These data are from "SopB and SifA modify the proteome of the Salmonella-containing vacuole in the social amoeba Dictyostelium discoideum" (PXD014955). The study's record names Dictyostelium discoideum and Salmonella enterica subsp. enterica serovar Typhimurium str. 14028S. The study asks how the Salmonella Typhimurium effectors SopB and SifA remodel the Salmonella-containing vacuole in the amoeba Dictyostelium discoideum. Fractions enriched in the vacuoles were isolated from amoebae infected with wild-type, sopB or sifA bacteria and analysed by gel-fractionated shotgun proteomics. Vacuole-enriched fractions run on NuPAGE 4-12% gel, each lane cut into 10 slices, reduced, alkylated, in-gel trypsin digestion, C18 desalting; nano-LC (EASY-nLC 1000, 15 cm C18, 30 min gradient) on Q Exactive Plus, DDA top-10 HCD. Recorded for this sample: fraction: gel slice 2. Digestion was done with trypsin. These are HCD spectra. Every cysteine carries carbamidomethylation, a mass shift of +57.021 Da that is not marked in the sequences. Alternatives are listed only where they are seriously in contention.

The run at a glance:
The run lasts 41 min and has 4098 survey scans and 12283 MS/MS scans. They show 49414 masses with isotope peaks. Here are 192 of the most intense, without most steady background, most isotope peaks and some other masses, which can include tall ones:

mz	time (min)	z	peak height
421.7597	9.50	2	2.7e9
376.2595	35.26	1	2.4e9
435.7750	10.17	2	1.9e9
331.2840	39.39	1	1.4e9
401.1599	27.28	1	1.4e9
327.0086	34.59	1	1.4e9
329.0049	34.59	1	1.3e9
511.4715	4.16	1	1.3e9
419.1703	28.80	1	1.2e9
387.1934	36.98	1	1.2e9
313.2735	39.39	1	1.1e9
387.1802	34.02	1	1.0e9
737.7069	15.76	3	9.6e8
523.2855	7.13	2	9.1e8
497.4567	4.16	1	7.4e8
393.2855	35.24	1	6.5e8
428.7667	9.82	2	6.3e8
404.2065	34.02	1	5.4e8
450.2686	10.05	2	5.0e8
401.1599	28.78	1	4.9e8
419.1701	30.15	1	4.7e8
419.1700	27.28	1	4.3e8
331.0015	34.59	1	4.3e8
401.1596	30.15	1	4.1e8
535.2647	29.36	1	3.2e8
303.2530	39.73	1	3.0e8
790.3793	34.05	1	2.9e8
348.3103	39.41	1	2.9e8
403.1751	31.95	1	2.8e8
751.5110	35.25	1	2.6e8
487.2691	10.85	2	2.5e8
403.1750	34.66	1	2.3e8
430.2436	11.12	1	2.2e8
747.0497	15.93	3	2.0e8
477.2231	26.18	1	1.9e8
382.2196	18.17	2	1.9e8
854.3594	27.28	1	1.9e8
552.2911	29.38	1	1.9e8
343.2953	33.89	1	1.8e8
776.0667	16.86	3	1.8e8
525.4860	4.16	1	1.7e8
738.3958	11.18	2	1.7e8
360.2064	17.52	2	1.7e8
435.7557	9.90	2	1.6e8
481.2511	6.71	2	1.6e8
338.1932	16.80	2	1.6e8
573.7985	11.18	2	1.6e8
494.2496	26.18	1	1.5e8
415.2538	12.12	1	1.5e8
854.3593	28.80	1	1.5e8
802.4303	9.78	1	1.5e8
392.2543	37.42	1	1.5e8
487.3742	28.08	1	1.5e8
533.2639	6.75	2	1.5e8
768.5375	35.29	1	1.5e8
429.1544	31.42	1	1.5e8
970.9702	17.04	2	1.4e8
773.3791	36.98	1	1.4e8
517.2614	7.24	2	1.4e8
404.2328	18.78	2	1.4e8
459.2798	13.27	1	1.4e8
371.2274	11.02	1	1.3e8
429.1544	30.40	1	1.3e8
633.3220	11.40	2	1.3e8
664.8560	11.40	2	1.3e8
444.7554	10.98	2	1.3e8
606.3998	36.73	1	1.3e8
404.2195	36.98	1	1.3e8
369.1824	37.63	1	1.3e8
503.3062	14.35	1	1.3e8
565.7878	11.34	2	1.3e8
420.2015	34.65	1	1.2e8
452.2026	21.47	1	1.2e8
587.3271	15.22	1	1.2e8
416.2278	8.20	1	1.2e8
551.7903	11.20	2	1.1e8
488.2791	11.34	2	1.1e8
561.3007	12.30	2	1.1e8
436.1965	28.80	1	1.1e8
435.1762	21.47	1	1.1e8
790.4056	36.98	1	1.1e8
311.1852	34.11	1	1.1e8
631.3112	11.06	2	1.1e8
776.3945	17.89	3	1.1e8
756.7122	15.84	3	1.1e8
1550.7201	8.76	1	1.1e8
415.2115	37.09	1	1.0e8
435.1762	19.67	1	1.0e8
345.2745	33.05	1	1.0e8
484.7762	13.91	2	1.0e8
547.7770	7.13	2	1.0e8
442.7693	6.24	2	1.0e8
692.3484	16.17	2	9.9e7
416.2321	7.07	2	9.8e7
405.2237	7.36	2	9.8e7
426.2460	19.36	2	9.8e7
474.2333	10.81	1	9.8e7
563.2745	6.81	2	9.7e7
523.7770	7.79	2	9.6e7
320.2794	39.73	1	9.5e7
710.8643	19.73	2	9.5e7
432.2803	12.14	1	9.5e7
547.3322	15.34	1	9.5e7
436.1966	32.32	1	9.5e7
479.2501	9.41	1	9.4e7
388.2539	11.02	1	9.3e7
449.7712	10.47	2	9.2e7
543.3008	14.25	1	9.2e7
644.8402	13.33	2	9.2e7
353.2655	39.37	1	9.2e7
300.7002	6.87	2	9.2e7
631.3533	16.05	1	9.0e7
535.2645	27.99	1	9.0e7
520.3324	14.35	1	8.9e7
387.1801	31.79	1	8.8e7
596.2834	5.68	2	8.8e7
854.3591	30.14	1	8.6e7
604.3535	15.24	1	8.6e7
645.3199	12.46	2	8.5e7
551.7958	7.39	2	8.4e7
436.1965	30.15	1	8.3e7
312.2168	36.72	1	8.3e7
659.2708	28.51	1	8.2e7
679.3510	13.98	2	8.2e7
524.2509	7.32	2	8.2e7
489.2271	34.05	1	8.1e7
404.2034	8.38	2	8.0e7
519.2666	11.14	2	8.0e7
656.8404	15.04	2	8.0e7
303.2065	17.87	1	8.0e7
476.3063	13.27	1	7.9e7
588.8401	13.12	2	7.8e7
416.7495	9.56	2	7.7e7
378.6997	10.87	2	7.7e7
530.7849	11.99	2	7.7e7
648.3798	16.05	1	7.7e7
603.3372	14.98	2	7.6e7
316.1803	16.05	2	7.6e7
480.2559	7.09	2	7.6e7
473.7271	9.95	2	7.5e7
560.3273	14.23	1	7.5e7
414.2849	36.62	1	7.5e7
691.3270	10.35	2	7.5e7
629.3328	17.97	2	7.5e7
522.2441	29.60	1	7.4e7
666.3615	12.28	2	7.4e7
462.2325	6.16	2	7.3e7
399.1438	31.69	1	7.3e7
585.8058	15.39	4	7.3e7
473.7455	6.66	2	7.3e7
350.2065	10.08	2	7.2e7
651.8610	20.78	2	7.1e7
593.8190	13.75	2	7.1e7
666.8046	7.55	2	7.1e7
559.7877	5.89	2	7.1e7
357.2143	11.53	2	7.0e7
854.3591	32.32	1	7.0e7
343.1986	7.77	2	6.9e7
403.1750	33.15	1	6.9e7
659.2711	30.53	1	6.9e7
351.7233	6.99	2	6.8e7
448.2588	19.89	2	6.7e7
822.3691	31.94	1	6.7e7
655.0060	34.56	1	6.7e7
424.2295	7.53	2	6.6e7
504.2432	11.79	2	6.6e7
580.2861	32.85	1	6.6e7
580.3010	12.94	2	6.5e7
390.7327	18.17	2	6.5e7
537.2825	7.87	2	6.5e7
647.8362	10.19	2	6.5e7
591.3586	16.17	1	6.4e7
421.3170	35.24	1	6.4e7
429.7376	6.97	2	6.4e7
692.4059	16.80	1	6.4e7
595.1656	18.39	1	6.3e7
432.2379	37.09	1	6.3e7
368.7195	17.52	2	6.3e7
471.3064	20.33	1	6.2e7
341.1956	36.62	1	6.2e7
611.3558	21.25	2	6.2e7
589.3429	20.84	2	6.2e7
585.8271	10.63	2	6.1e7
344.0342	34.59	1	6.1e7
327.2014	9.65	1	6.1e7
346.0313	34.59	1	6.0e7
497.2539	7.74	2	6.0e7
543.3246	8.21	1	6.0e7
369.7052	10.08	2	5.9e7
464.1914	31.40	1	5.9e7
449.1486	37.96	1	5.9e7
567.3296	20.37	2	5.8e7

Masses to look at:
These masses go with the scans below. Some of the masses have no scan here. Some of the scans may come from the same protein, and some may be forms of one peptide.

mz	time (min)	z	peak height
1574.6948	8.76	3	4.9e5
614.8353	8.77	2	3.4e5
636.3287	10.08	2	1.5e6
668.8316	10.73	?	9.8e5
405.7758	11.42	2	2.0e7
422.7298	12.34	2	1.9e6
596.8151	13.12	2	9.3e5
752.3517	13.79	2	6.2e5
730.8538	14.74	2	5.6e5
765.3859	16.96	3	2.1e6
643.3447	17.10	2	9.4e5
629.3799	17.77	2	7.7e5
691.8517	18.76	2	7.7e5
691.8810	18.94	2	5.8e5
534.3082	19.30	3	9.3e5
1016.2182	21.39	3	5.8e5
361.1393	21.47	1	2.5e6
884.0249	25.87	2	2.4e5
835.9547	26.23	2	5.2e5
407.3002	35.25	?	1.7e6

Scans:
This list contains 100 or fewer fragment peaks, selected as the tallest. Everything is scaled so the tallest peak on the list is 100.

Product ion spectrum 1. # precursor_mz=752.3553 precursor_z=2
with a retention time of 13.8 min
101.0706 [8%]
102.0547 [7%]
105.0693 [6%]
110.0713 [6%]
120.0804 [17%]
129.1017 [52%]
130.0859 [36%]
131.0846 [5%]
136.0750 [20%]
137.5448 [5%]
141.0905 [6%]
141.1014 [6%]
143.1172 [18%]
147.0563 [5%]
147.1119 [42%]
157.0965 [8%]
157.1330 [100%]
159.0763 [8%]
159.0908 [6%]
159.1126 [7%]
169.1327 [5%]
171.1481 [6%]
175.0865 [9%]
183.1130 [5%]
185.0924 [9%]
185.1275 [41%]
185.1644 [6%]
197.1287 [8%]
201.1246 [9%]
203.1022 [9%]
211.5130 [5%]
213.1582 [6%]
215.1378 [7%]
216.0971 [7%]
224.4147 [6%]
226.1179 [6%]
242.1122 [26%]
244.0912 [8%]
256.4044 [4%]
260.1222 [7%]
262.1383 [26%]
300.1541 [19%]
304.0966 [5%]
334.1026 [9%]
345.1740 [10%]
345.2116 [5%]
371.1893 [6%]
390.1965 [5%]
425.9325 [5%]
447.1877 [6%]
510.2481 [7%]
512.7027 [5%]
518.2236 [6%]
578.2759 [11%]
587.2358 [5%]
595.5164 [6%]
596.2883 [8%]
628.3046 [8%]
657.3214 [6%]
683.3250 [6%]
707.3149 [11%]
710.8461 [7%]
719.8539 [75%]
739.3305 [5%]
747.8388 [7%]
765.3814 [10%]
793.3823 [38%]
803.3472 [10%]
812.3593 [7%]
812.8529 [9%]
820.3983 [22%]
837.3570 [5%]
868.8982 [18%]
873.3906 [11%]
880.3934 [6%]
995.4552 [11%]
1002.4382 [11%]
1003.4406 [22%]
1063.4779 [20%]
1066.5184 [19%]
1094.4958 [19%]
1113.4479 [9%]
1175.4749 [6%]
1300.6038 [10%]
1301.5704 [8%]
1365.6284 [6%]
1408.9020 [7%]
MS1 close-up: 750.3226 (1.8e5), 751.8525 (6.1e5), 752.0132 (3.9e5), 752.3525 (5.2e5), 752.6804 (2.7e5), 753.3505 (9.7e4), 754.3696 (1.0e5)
Peptide call: TTGIQESEFTFDK with an M+1 precursor
Chance of being right: 0.99
From: Guanine nucleotide-binding protein alpha-4 subunit (gpaD, P34042)
Annotation:
  129.1017 y1-H2O
  147.1119 y1
  130.0859 y1-NH3
  242.1122 b3-H2O
  262.1383 y2
  1003.4406 y8 isotope
  1094.4958 b10
  120.0804 immonium F
  873.3906 y7
  1002.4382 y8
  1300.6038 y11
  203.1022 b2
  185.0924 b2-H2O
  101.0706 immonium Q
  102.0547 immonium E
  510.2481 y4
  260.1222 b3
  371.1893 int IQE
  657.3214 y5

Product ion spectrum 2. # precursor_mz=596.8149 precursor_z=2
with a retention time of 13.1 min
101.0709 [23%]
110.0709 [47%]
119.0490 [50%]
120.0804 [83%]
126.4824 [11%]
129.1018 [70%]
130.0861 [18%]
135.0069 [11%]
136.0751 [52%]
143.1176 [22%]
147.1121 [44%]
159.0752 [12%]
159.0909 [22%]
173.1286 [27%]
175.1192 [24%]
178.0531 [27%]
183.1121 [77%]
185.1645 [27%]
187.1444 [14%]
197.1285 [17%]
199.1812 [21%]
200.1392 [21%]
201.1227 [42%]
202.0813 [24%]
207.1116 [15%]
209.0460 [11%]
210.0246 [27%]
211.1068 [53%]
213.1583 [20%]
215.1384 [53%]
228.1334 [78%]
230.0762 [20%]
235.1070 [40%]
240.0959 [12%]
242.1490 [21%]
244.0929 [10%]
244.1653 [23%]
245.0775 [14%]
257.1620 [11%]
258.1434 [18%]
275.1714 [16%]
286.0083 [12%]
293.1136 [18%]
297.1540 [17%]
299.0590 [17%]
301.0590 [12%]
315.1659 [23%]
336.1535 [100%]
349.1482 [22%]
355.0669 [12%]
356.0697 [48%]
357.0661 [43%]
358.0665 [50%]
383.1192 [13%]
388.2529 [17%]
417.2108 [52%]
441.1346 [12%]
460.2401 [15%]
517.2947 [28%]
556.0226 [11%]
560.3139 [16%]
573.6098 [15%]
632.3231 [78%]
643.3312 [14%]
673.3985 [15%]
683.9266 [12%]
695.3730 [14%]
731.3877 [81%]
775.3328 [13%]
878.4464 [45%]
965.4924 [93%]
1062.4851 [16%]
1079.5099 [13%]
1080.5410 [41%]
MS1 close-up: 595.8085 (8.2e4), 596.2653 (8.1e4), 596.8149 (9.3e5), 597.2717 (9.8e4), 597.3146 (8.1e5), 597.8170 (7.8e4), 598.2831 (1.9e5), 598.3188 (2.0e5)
Peptide call: INSFVDELQK
Chance of being right: 0.99
From: Phosphatidylethanolamine N-methyltransferase (DDB_G0272678, Q86IF9)
Annotation:
  965.4924 y8
  120.0804 immonium F
  731.3877 y6
  228.1334 b2
  632.3231 y5
  129.1018 y1-H2O
  211.1068 b2-NH3
  878.4464 y7
  147.1121 y1
  517.2947 y4
  101.0709 immonium Q
  315.1659 b3
  349.1482 int NSF
  200.1392 a2
  130.0861 y1-NH3
  258.1434 y2-NH3
  297.1540 b3-H2O
  388.2529 y3
  275.1714 y2
  257.1620 y2-H2O

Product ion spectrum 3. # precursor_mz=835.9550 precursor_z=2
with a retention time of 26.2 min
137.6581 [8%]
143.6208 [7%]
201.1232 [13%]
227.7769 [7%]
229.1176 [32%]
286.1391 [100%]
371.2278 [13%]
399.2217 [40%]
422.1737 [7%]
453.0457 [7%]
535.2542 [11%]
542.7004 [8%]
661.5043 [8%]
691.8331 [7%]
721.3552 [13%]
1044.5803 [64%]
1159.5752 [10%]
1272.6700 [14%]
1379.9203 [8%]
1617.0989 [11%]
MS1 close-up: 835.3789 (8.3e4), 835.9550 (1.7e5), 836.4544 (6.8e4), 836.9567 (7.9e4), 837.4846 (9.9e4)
Peptide call: DLGIIDPLLSVICDK
Chance of being right: 0.99
From: Uncharacterized protein (DDB_G0280471, Q54VB5)
Annotation:
  286.1391 b3
  1044.5803 y9
  399.2217 b4
  229.1176 b2
  1272.6700 y11
  721.3552 y6
  201.1232 a2
  371.2278 a4
  535.2542 y4
  422.1737 y3

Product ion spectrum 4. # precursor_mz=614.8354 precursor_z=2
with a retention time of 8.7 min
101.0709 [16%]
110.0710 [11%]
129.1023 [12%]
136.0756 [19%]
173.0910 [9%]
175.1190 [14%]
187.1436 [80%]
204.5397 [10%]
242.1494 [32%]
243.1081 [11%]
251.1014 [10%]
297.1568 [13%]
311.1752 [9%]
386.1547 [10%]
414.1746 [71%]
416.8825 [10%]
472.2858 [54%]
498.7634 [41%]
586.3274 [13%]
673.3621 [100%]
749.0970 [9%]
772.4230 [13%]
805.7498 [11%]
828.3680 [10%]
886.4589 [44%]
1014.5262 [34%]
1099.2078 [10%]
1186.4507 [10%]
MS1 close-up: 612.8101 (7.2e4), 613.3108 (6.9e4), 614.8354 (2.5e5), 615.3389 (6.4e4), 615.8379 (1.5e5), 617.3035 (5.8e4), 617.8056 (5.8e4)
Peptide call: TLQNVSNPSLR
Chance of being right: 0.99
From: Uncharacterized protein (DDB_G0280471, Q54VB5)
Annotation:
  673.3621 y6
  187.1436 a2
  472.2858 y4
  886.4589 y8
  498.7634 y9-H2O++
  1014.5262 y9
  242.1494 int LQ
  101.0709 immonium Q
  175.1190 y1
  586.3274 y5
  772.4230 y7
  243.1081 int QN

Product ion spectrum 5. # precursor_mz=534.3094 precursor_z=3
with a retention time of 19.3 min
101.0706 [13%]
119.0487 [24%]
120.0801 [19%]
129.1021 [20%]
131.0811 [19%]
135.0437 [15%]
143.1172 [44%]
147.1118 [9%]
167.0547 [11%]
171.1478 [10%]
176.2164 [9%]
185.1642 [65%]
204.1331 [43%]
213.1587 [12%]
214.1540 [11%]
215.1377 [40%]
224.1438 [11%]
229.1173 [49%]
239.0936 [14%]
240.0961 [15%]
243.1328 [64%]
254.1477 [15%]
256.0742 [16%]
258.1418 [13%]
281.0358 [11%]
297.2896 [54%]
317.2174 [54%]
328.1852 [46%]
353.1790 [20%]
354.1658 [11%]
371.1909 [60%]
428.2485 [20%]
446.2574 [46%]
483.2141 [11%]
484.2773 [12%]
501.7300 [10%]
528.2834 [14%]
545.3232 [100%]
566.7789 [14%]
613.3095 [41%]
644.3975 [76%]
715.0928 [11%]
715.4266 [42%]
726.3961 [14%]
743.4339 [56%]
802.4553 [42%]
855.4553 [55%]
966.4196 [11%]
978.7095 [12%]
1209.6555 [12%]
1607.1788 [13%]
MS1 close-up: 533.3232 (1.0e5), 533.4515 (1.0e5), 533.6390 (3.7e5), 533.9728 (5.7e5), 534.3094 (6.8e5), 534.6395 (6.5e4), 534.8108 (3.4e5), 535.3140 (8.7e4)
Peptide call: IEQLELASAVVELGK with an M+2 precursor
Chance of being right: 0.99
From: ATP synthase subunit 9, mitochondrial (atp9, Q37315)
Annotation:
  545.3232 y5
  644.3975 y6
  243.1328 b2
  371.1909 b3
  317.2174 y3
  229.1173 int VE
  328.1852 int VVE
  446.2574 y4
  204.1331 y2
  802.4553 y8
  715.4266 y7
  613.3095 b5
  215.1377 a2
  428.2485 y4-H2O
  129.1021 y1-H2O
  353.1790 b3-H2O
  726.3961 b6
  101.0706 immonium Q
  258.1418 int SAV
  484.2773 b4
  354.1658 b3-NH3
  147.1118 y1

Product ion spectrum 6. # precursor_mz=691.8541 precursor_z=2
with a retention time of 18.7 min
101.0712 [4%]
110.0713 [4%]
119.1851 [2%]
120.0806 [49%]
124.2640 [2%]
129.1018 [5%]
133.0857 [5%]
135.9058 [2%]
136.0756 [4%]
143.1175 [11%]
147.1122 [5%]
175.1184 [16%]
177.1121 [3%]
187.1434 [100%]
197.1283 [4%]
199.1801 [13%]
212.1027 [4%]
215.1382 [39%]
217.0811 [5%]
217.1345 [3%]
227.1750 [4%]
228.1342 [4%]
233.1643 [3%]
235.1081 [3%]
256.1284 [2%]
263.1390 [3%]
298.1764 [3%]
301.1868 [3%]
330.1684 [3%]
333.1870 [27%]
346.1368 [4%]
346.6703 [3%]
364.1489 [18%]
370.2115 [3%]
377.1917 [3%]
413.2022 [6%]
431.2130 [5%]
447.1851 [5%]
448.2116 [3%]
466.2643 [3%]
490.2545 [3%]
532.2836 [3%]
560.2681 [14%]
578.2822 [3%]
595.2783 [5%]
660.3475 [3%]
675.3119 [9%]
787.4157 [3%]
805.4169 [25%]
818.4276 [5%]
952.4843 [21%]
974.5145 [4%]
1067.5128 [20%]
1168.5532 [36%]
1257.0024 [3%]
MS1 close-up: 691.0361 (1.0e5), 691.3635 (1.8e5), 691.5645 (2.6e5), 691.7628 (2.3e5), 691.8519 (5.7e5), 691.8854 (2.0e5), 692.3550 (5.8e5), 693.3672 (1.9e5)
Peptide call: TLTDFIPFDSAR
Chance of being right: 0.99
From: Uncharacterized protein (DDB_G0280471, Q54VB5)
Annotation:
  187.1434 a2
  120.0806 immonium F
  215.1382 b2
  1168.5532 y10
  333.1870 y3
  805.4169 y7
  952.4843 y8
  1067.5128 y9
  364.1489 int TDF
  175.1184 y1
  560.2681 b5-H2O
  675.3119 y6-NH3
  413.2022 b4-H2O
  447.1851 int PFDS
  217.0811 int TD
  595.2783 y5
  431.2130 b4
  346.1368 int TDF-H2O
  197.1283 b2-H2O
  578.2822 b5
  448.2116 y4
  298.1764 b3-H2O
  346.6703 y6++

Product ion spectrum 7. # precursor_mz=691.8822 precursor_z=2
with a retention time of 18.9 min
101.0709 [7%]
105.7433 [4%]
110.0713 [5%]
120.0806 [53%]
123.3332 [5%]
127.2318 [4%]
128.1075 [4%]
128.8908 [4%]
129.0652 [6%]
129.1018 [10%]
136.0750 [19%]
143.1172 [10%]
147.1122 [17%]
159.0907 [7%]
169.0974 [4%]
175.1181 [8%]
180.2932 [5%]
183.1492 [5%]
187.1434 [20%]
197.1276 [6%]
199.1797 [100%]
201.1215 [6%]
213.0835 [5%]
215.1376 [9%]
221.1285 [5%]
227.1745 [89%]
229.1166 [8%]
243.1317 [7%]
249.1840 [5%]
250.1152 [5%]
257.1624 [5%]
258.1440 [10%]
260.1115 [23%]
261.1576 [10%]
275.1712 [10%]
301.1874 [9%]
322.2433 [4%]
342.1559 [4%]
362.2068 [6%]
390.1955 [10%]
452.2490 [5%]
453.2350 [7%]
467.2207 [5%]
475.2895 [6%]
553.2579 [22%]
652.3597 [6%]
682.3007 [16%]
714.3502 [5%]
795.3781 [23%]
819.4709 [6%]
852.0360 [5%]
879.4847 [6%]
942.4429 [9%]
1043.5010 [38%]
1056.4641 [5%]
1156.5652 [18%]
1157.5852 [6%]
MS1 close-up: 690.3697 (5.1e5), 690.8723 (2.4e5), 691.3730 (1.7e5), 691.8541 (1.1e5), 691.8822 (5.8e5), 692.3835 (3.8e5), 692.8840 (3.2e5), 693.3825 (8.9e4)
Peptide call: LLLTFIEYDQK
Chance of being right: 0.99
From: Uncharacterized protein (DDB_G0280471, Q54VB5)
Annotation:
  199.1797 a2
  227.1745 b2
  120.0806 immonium F
  1043.5010 y8
  795.3781 y6
  553.2579 y4
  187.1434 int LT-CO
  136.0750 immonium Y
  147.1122 y1
  682.3007 y5
  129.1018 y1-H2O
  258.1440 y2-NH3
  390.1955 y3
  275.1712 y2
  261.1576 int FI
  942.4429 y7
  215.1376 int LT
  243.1317 int IE
  101.0709 immonium Q
  197.1276 int LT-H2O
  362.2068 int LTF
  475.2895 int LLTF
  322.2433 b3-H2O

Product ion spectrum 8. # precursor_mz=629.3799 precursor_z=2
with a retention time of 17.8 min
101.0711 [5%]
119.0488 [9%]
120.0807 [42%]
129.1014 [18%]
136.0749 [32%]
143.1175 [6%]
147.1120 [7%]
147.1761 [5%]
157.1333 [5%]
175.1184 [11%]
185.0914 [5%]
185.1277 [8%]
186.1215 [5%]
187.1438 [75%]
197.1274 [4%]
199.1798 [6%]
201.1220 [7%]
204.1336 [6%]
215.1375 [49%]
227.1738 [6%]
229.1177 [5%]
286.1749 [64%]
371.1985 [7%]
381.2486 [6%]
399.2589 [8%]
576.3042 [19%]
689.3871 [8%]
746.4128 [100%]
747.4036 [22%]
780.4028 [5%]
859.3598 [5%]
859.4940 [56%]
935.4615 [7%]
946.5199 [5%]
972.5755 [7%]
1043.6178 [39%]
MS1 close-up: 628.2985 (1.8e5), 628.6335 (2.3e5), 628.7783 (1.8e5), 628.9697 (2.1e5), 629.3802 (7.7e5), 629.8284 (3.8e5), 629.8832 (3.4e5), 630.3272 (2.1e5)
Peptide call: TIALLGLSSLNR
Chance of being right: 0.99
From: Uncharacterized protein (DDB_G0280471, Q54VB5)
Annotation:
  746.4128 y7
  187.1438 a2
  286.1749 b3
  859.4940 y8
  215.1375 b2
  1043.6178 y10
  576.3042 y5
  175.1184 y1
  399.2589 b4
  185.1277 int IA
  689.3871 y6
  972.5755 y9
  201.1220 int LS
  381.2486 b4-H2O
  199.1798 int LL-CO
  227.1738 int LL
  157.1333 int IA-CO
  197.1274 b2-H2O

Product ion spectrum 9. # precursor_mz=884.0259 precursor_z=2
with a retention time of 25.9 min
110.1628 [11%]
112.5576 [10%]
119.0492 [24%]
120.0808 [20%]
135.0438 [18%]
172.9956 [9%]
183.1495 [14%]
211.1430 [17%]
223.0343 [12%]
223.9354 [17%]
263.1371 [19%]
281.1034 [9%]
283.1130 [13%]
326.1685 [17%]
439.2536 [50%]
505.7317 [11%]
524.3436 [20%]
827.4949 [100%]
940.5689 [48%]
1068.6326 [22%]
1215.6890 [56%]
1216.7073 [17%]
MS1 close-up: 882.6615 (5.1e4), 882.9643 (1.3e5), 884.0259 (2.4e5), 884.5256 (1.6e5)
Peptide call: LPIDIFQIPTLEVLR
Chance of being right: 0.90
From: Probable inactive serine/threonine-protein kinase roco10 (roco10, Q6XHA6)
Annotation:
  827.4949 y7
  1215.6890 y10
  439.2536 b4
  1068.6326 y9
  120.0808 immonium F
  211.1430 b2
  326.1685 int PID
  183.1495 a2

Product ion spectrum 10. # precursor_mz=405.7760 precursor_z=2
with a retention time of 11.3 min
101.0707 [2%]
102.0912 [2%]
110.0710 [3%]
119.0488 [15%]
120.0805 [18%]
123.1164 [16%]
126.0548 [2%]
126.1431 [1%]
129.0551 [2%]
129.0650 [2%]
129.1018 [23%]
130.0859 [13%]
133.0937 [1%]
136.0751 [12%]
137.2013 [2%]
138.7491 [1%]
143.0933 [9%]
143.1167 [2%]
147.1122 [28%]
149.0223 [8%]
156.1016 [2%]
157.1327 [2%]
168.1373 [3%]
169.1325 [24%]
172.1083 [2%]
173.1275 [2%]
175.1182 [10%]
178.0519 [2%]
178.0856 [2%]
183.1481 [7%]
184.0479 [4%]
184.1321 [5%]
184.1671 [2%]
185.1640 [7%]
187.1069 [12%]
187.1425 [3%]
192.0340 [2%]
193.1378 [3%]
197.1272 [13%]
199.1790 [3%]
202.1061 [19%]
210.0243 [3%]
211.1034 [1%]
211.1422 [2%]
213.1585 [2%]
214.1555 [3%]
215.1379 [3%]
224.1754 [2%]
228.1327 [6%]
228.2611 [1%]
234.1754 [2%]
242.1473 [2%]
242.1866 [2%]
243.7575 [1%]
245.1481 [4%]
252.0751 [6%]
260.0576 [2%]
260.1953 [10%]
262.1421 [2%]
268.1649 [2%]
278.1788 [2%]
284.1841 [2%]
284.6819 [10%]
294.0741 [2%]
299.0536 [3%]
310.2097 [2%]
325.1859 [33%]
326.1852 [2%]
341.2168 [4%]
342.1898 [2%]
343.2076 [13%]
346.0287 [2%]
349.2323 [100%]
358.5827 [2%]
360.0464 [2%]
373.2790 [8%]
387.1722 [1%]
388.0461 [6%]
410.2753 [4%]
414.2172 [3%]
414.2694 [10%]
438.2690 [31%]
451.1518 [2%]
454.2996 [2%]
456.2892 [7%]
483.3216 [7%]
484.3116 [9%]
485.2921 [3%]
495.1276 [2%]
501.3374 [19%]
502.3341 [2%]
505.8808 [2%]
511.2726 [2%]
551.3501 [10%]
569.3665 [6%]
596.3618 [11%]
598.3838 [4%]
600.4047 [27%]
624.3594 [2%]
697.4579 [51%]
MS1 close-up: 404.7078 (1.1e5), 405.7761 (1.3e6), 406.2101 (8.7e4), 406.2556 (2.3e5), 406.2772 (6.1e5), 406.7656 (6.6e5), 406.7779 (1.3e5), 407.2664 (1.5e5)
Peptide call: IPVQILK
Chance of being right: 0.99
From: Uncharacterized protein (DDB_G0280471, Q54VB5)
Annotation:
  349.2323 y6++
  697.4579 y6
  325.1859 int PVQ
  438.2690 b4
  147.1122 y1
  600.4047 y5
  169.1325 int PV-CO
  129.1018 y1-H2O
  501.3374 y4
  130.0859 y1-NH3
  197.1272 int PV
  551.3501 b5
  260.1953 y2
  484.3116 y4-NH3
  373.2790 y3
  183.1481 a2
  228.1327 int VQ
  341.2168 int VQI
  410.2753 a4
  214.1555 int QI-CO
  101.0707 immonium Q
  310.2097 b3
  211.1422 b2
  242.1473 int QI
  454.2996 int VQIL
  242.1866 y2-H2O

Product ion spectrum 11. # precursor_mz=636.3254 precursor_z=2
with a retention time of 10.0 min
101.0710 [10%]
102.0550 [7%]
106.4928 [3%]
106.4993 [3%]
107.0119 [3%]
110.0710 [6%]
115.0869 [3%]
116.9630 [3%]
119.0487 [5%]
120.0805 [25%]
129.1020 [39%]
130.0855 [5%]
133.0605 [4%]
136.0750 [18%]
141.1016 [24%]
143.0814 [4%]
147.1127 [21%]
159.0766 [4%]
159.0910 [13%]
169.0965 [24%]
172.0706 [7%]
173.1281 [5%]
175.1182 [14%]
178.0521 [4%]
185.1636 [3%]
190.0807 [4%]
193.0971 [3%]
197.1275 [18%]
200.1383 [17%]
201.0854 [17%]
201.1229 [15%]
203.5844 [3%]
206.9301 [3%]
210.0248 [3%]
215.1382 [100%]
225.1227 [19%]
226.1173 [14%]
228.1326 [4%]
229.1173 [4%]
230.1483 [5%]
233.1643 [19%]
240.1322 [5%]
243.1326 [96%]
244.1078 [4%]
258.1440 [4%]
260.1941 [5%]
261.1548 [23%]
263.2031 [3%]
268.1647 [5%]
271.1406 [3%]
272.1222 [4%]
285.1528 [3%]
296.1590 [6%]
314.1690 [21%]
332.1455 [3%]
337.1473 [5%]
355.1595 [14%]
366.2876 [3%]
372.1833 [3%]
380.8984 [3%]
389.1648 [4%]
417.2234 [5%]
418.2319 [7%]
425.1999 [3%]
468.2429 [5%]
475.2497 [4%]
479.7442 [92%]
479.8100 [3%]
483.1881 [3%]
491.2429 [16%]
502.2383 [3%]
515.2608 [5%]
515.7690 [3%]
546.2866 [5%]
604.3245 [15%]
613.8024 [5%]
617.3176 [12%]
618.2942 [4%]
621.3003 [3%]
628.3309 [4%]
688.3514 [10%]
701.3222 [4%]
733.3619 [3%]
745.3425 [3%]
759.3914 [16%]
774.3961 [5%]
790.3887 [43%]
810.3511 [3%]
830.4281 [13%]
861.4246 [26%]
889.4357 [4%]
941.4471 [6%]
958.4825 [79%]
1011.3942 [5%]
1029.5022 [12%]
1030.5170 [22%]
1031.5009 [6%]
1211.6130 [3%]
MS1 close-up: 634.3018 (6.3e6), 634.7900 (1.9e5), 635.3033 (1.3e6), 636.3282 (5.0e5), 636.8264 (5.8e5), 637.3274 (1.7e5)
Peptide call: ELAPAGELTENK
Chance of being right: 0.99
From: Vacuolar protein sorting-associated protein 26 (vps26, Q55CA0)
Annotation:
  215.1382 a2
  243.1326 b2
  479.7442 y9++
  958.4825 y9
  790.3887 y7
  129.1020 y1-H2O
  861.4246 y8
  169.0965 int AP
  141.1016 int AP-CO
  261.1548 y2
  147.1127 y1
  314.1690 b3
  225.1227 b2-H2O
  491.2429 y4
  604.3245 y5
  355.1595 int PAGE
  226.1173 int PAG
  1029.5022 y10
  102.0550 a1
  296.1590 b3-H2O
  941.4471 y9-NH3
  468.2429 int PAGEL
  240.1322 int APA
  515.2608 y10++
  130.0855 y1-NH3
  372.1833 y3-H2O
  733.3619 y6

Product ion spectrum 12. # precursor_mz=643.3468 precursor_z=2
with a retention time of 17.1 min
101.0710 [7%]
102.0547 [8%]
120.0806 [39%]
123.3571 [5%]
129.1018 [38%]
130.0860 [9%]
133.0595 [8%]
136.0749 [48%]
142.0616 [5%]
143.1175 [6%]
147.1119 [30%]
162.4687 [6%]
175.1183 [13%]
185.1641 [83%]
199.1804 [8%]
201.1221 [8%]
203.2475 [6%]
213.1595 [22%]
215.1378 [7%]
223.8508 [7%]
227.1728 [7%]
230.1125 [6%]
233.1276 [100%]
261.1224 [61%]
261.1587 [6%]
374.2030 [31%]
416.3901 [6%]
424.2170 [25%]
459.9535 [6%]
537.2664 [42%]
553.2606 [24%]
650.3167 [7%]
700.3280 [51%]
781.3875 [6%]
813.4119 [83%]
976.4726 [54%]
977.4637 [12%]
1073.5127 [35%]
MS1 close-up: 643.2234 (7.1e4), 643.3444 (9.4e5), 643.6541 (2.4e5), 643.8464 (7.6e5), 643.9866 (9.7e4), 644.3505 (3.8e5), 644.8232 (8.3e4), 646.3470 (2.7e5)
Peptide call: LVPYLFENYK
Chance of being right: 0.99
From: Uncharacterized protein (DDB_G0280471, Q54VB5)
Annotation:
  233.1276 int PY-CO
  185.1641 a2
  813.4119 y6
  261.1224 int PY
  976.4726 y7
  700.3280 y5
  136.0749 immonium Y
  537.2664 y8++
  120.0806 immonium F
  129.1018 y1-H2O
  374.2030 int PYL
  147.1119 y1
  424.2170 y3
  553.2606 y4
  213.1595 b2
  130.0860 y1-NH3
  102.0547 immonium E
  650.3167 int PYLFE
  261.1587 int LF

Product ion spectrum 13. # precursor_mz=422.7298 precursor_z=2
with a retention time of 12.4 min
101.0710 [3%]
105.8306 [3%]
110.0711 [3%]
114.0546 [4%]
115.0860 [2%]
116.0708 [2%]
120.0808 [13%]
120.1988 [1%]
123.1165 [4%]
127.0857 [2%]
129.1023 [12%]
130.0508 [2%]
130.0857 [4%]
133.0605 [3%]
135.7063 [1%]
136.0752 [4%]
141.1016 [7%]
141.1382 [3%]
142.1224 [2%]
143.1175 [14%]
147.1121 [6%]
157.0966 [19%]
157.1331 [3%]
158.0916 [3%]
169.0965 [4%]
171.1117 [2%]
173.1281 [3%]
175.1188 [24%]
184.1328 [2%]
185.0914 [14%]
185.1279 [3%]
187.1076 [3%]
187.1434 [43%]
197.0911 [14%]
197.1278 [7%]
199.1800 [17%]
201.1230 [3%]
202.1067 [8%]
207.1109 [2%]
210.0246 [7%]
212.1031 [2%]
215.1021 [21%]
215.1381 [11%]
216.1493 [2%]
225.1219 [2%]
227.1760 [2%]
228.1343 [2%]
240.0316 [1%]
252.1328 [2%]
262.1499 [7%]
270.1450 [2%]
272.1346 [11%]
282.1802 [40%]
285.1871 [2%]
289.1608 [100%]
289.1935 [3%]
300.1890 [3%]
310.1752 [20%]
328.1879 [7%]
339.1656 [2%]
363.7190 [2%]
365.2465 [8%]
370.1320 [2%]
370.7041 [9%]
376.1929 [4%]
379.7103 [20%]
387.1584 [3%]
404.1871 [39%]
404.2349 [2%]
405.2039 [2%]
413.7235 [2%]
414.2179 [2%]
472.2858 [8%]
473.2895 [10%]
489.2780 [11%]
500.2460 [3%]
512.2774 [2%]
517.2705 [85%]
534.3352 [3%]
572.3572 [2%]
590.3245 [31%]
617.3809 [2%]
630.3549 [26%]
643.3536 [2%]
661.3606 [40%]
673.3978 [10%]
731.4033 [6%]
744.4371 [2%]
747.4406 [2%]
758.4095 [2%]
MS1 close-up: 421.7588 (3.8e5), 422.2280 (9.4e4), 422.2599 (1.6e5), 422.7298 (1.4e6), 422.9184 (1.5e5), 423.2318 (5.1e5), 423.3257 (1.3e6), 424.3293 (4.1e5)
Peptide call: [+42.0106]-ATLIDNR
Chance of being right: 0.99
From: Uricase (uox, Q54LT2)
Annotation:
  289.1608 y2
  517.2705 y4
  187.1434 int TL-CO
  404.1871 y3
  630.3549 y5
  175.1188 y1
  215.1021 b2
  310.1752 b3-H2O
  199.1800 int LI-CO
  197.0911 b2-H2O
  215.1381 int TL
  272.1346 y2-NH3
  197.1278 int TL-H2O
  328.1879 b3
  731.4033 y6
  114.0546 b1
  187.1076 a2
  500.2460 y4-NH3
  158.0916 y1-NH3
  300.1890 a3
  387.1584 y3-NH3
  413.7235 prec-H2O++
  414.2179 prec-NH3++
  227.1760 int LI

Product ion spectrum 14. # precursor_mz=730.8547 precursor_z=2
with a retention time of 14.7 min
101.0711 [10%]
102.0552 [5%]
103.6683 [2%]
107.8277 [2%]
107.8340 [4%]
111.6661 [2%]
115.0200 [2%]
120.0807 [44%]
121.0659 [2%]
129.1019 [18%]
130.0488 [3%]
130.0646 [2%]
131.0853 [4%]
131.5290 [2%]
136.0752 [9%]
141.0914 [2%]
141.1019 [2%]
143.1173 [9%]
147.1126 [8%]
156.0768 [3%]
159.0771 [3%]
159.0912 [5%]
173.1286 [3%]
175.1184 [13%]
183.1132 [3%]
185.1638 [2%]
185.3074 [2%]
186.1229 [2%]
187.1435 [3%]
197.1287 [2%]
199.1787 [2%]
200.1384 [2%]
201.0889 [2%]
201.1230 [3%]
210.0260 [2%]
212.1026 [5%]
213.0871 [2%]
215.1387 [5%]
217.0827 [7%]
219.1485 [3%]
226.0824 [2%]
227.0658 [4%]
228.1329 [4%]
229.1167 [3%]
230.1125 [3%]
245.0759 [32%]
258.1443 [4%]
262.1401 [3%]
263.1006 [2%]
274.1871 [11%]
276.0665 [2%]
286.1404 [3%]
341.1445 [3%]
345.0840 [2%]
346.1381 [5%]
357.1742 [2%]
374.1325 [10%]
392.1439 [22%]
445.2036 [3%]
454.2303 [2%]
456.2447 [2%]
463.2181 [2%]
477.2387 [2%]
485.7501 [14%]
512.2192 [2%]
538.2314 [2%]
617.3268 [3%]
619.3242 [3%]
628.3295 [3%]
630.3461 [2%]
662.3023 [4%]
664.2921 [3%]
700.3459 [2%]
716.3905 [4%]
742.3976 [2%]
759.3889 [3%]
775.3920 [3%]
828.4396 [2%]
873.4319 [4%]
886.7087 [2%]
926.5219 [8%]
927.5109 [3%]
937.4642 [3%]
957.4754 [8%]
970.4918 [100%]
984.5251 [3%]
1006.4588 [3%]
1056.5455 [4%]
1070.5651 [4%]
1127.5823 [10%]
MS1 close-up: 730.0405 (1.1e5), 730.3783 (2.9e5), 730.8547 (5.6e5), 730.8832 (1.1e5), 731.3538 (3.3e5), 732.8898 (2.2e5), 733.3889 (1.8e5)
Peptide call: EDFVPNEQDVLR
Chance of being right: 0.99
From: Guanine nucleotide-binding protein alpha-4 subunit (gpaD, P34042)
Annotation:
  970.4918 y8
  120.0807 immonium F
  245.0759 b2
  392.1439 b3
  485.7501 y8++
  175.1184 y1
  101.0711 immonium Q
  374.1325 b3-H2O
  217.0827 a2
  212.1026 int PN
  102.0552 a1
  227.0658 b2-H2O
  873.4319 y7
  341.1445 int PNE
  263.1006 int DF
  477.2387 y8-NH3++
  456.2447 int QDVL
  197.1287 int VP

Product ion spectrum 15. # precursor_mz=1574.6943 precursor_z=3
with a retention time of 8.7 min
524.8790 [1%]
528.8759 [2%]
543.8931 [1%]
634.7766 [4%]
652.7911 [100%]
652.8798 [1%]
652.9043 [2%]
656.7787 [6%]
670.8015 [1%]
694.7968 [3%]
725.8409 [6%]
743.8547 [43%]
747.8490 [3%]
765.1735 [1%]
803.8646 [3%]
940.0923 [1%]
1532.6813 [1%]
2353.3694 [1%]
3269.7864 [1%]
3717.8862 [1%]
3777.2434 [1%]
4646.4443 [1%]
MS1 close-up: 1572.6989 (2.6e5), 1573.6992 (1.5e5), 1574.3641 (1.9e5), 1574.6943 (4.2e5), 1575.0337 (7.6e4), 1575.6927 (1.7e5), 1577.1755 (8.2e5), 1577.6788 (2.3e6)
Peptide call: not identified

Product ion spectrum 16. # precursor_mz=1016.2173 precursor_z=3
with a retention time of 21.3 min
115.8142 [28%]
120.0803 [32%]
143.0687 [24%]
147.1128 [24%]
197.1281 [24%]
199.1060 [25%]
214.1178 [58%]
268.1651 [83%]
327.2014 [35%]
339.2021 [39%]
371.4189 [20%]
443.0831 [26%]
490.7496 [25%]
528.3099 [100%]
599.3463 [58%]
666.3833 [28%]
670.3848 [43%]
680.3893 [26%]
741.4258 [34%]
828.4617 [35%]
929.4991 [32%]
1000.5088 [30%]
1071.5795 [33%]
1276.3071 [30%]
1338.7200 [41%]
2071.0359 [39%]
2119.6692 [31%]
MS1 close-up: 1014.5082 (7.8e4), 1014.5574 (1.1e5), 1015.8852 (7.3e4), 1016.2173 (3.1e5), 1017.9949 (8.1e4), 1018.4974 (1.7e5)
Peptide call: no confident match

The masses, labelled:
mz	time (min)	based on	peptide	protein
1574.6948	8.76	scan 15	unassigned	-
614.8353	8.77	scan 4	TLQNVSNPSLR	Uncharacterized protein (Q54VB5)
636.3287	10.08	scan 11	ELAPAGELTENK	vps26
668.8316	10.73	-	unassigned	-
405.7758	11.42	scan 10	IPVQILK	Uncharacterized protein (Q54VB5)
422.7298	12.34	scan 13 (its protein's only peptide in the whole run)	[+42.0106]-ATLIDNR	uox (rests on one peptide)
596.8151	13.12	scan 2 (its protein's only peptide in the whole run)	INSFVDELQK	Phosphatidylethanolamine N-methyltransferase (Q86IF9) (rests on one peptide)
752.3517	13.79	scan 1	TTGIQESEFTFDK with an M+1 precursor	gpaD
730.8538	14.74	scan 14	EDFVPNEQDVLR	gpaD
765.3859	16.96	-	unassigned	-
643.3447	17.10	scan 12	LVPYLFENYK	Uncharacterized protein (Q54VB5)
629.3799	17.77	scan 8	TIALLGLSSLNR	Uncharacterized protein (Q54VB5)
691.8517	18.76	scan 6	TLTDFIPFDSAR	Uncharacterized protein (Q54VB5)
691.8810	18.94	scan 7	LLLTFIEYDQK	Uncharacterized protein (Q54VB5)
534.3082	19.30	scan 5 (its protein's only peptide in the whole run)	IEQLELASAVVELGK with an M+2 precursor	atp9 (rests on one peptide)
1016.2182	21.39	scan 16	unassigned	-
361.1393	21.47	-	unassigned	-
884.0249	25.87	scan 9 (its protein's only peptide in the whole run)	LPIDIFQIPTLEVLR	roco10 (rests on one peptide)
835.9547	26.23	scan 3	DLGIIDPLLSVICDK	Uncharacterized protein (Q54VB5)
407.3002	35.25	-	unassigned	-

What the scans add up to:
- Scans 1 and 14: 2 peptides of Guanine nucleotide-binding protein alpha-4 subunit (gpaD, P34042). These scans cover residues 161-172 and 177-189 of its 345 residues.
- Scans 3, 4, 6, 7, 8, 10 and 12: 7 peptides of Uncharacterized protein (DDB_G0280471, Q54VB5). These scans cover residues 330-339, 569-579, 690-704, 1650-1661, 1778-1789 and 1796-1813 of its 1828 residues.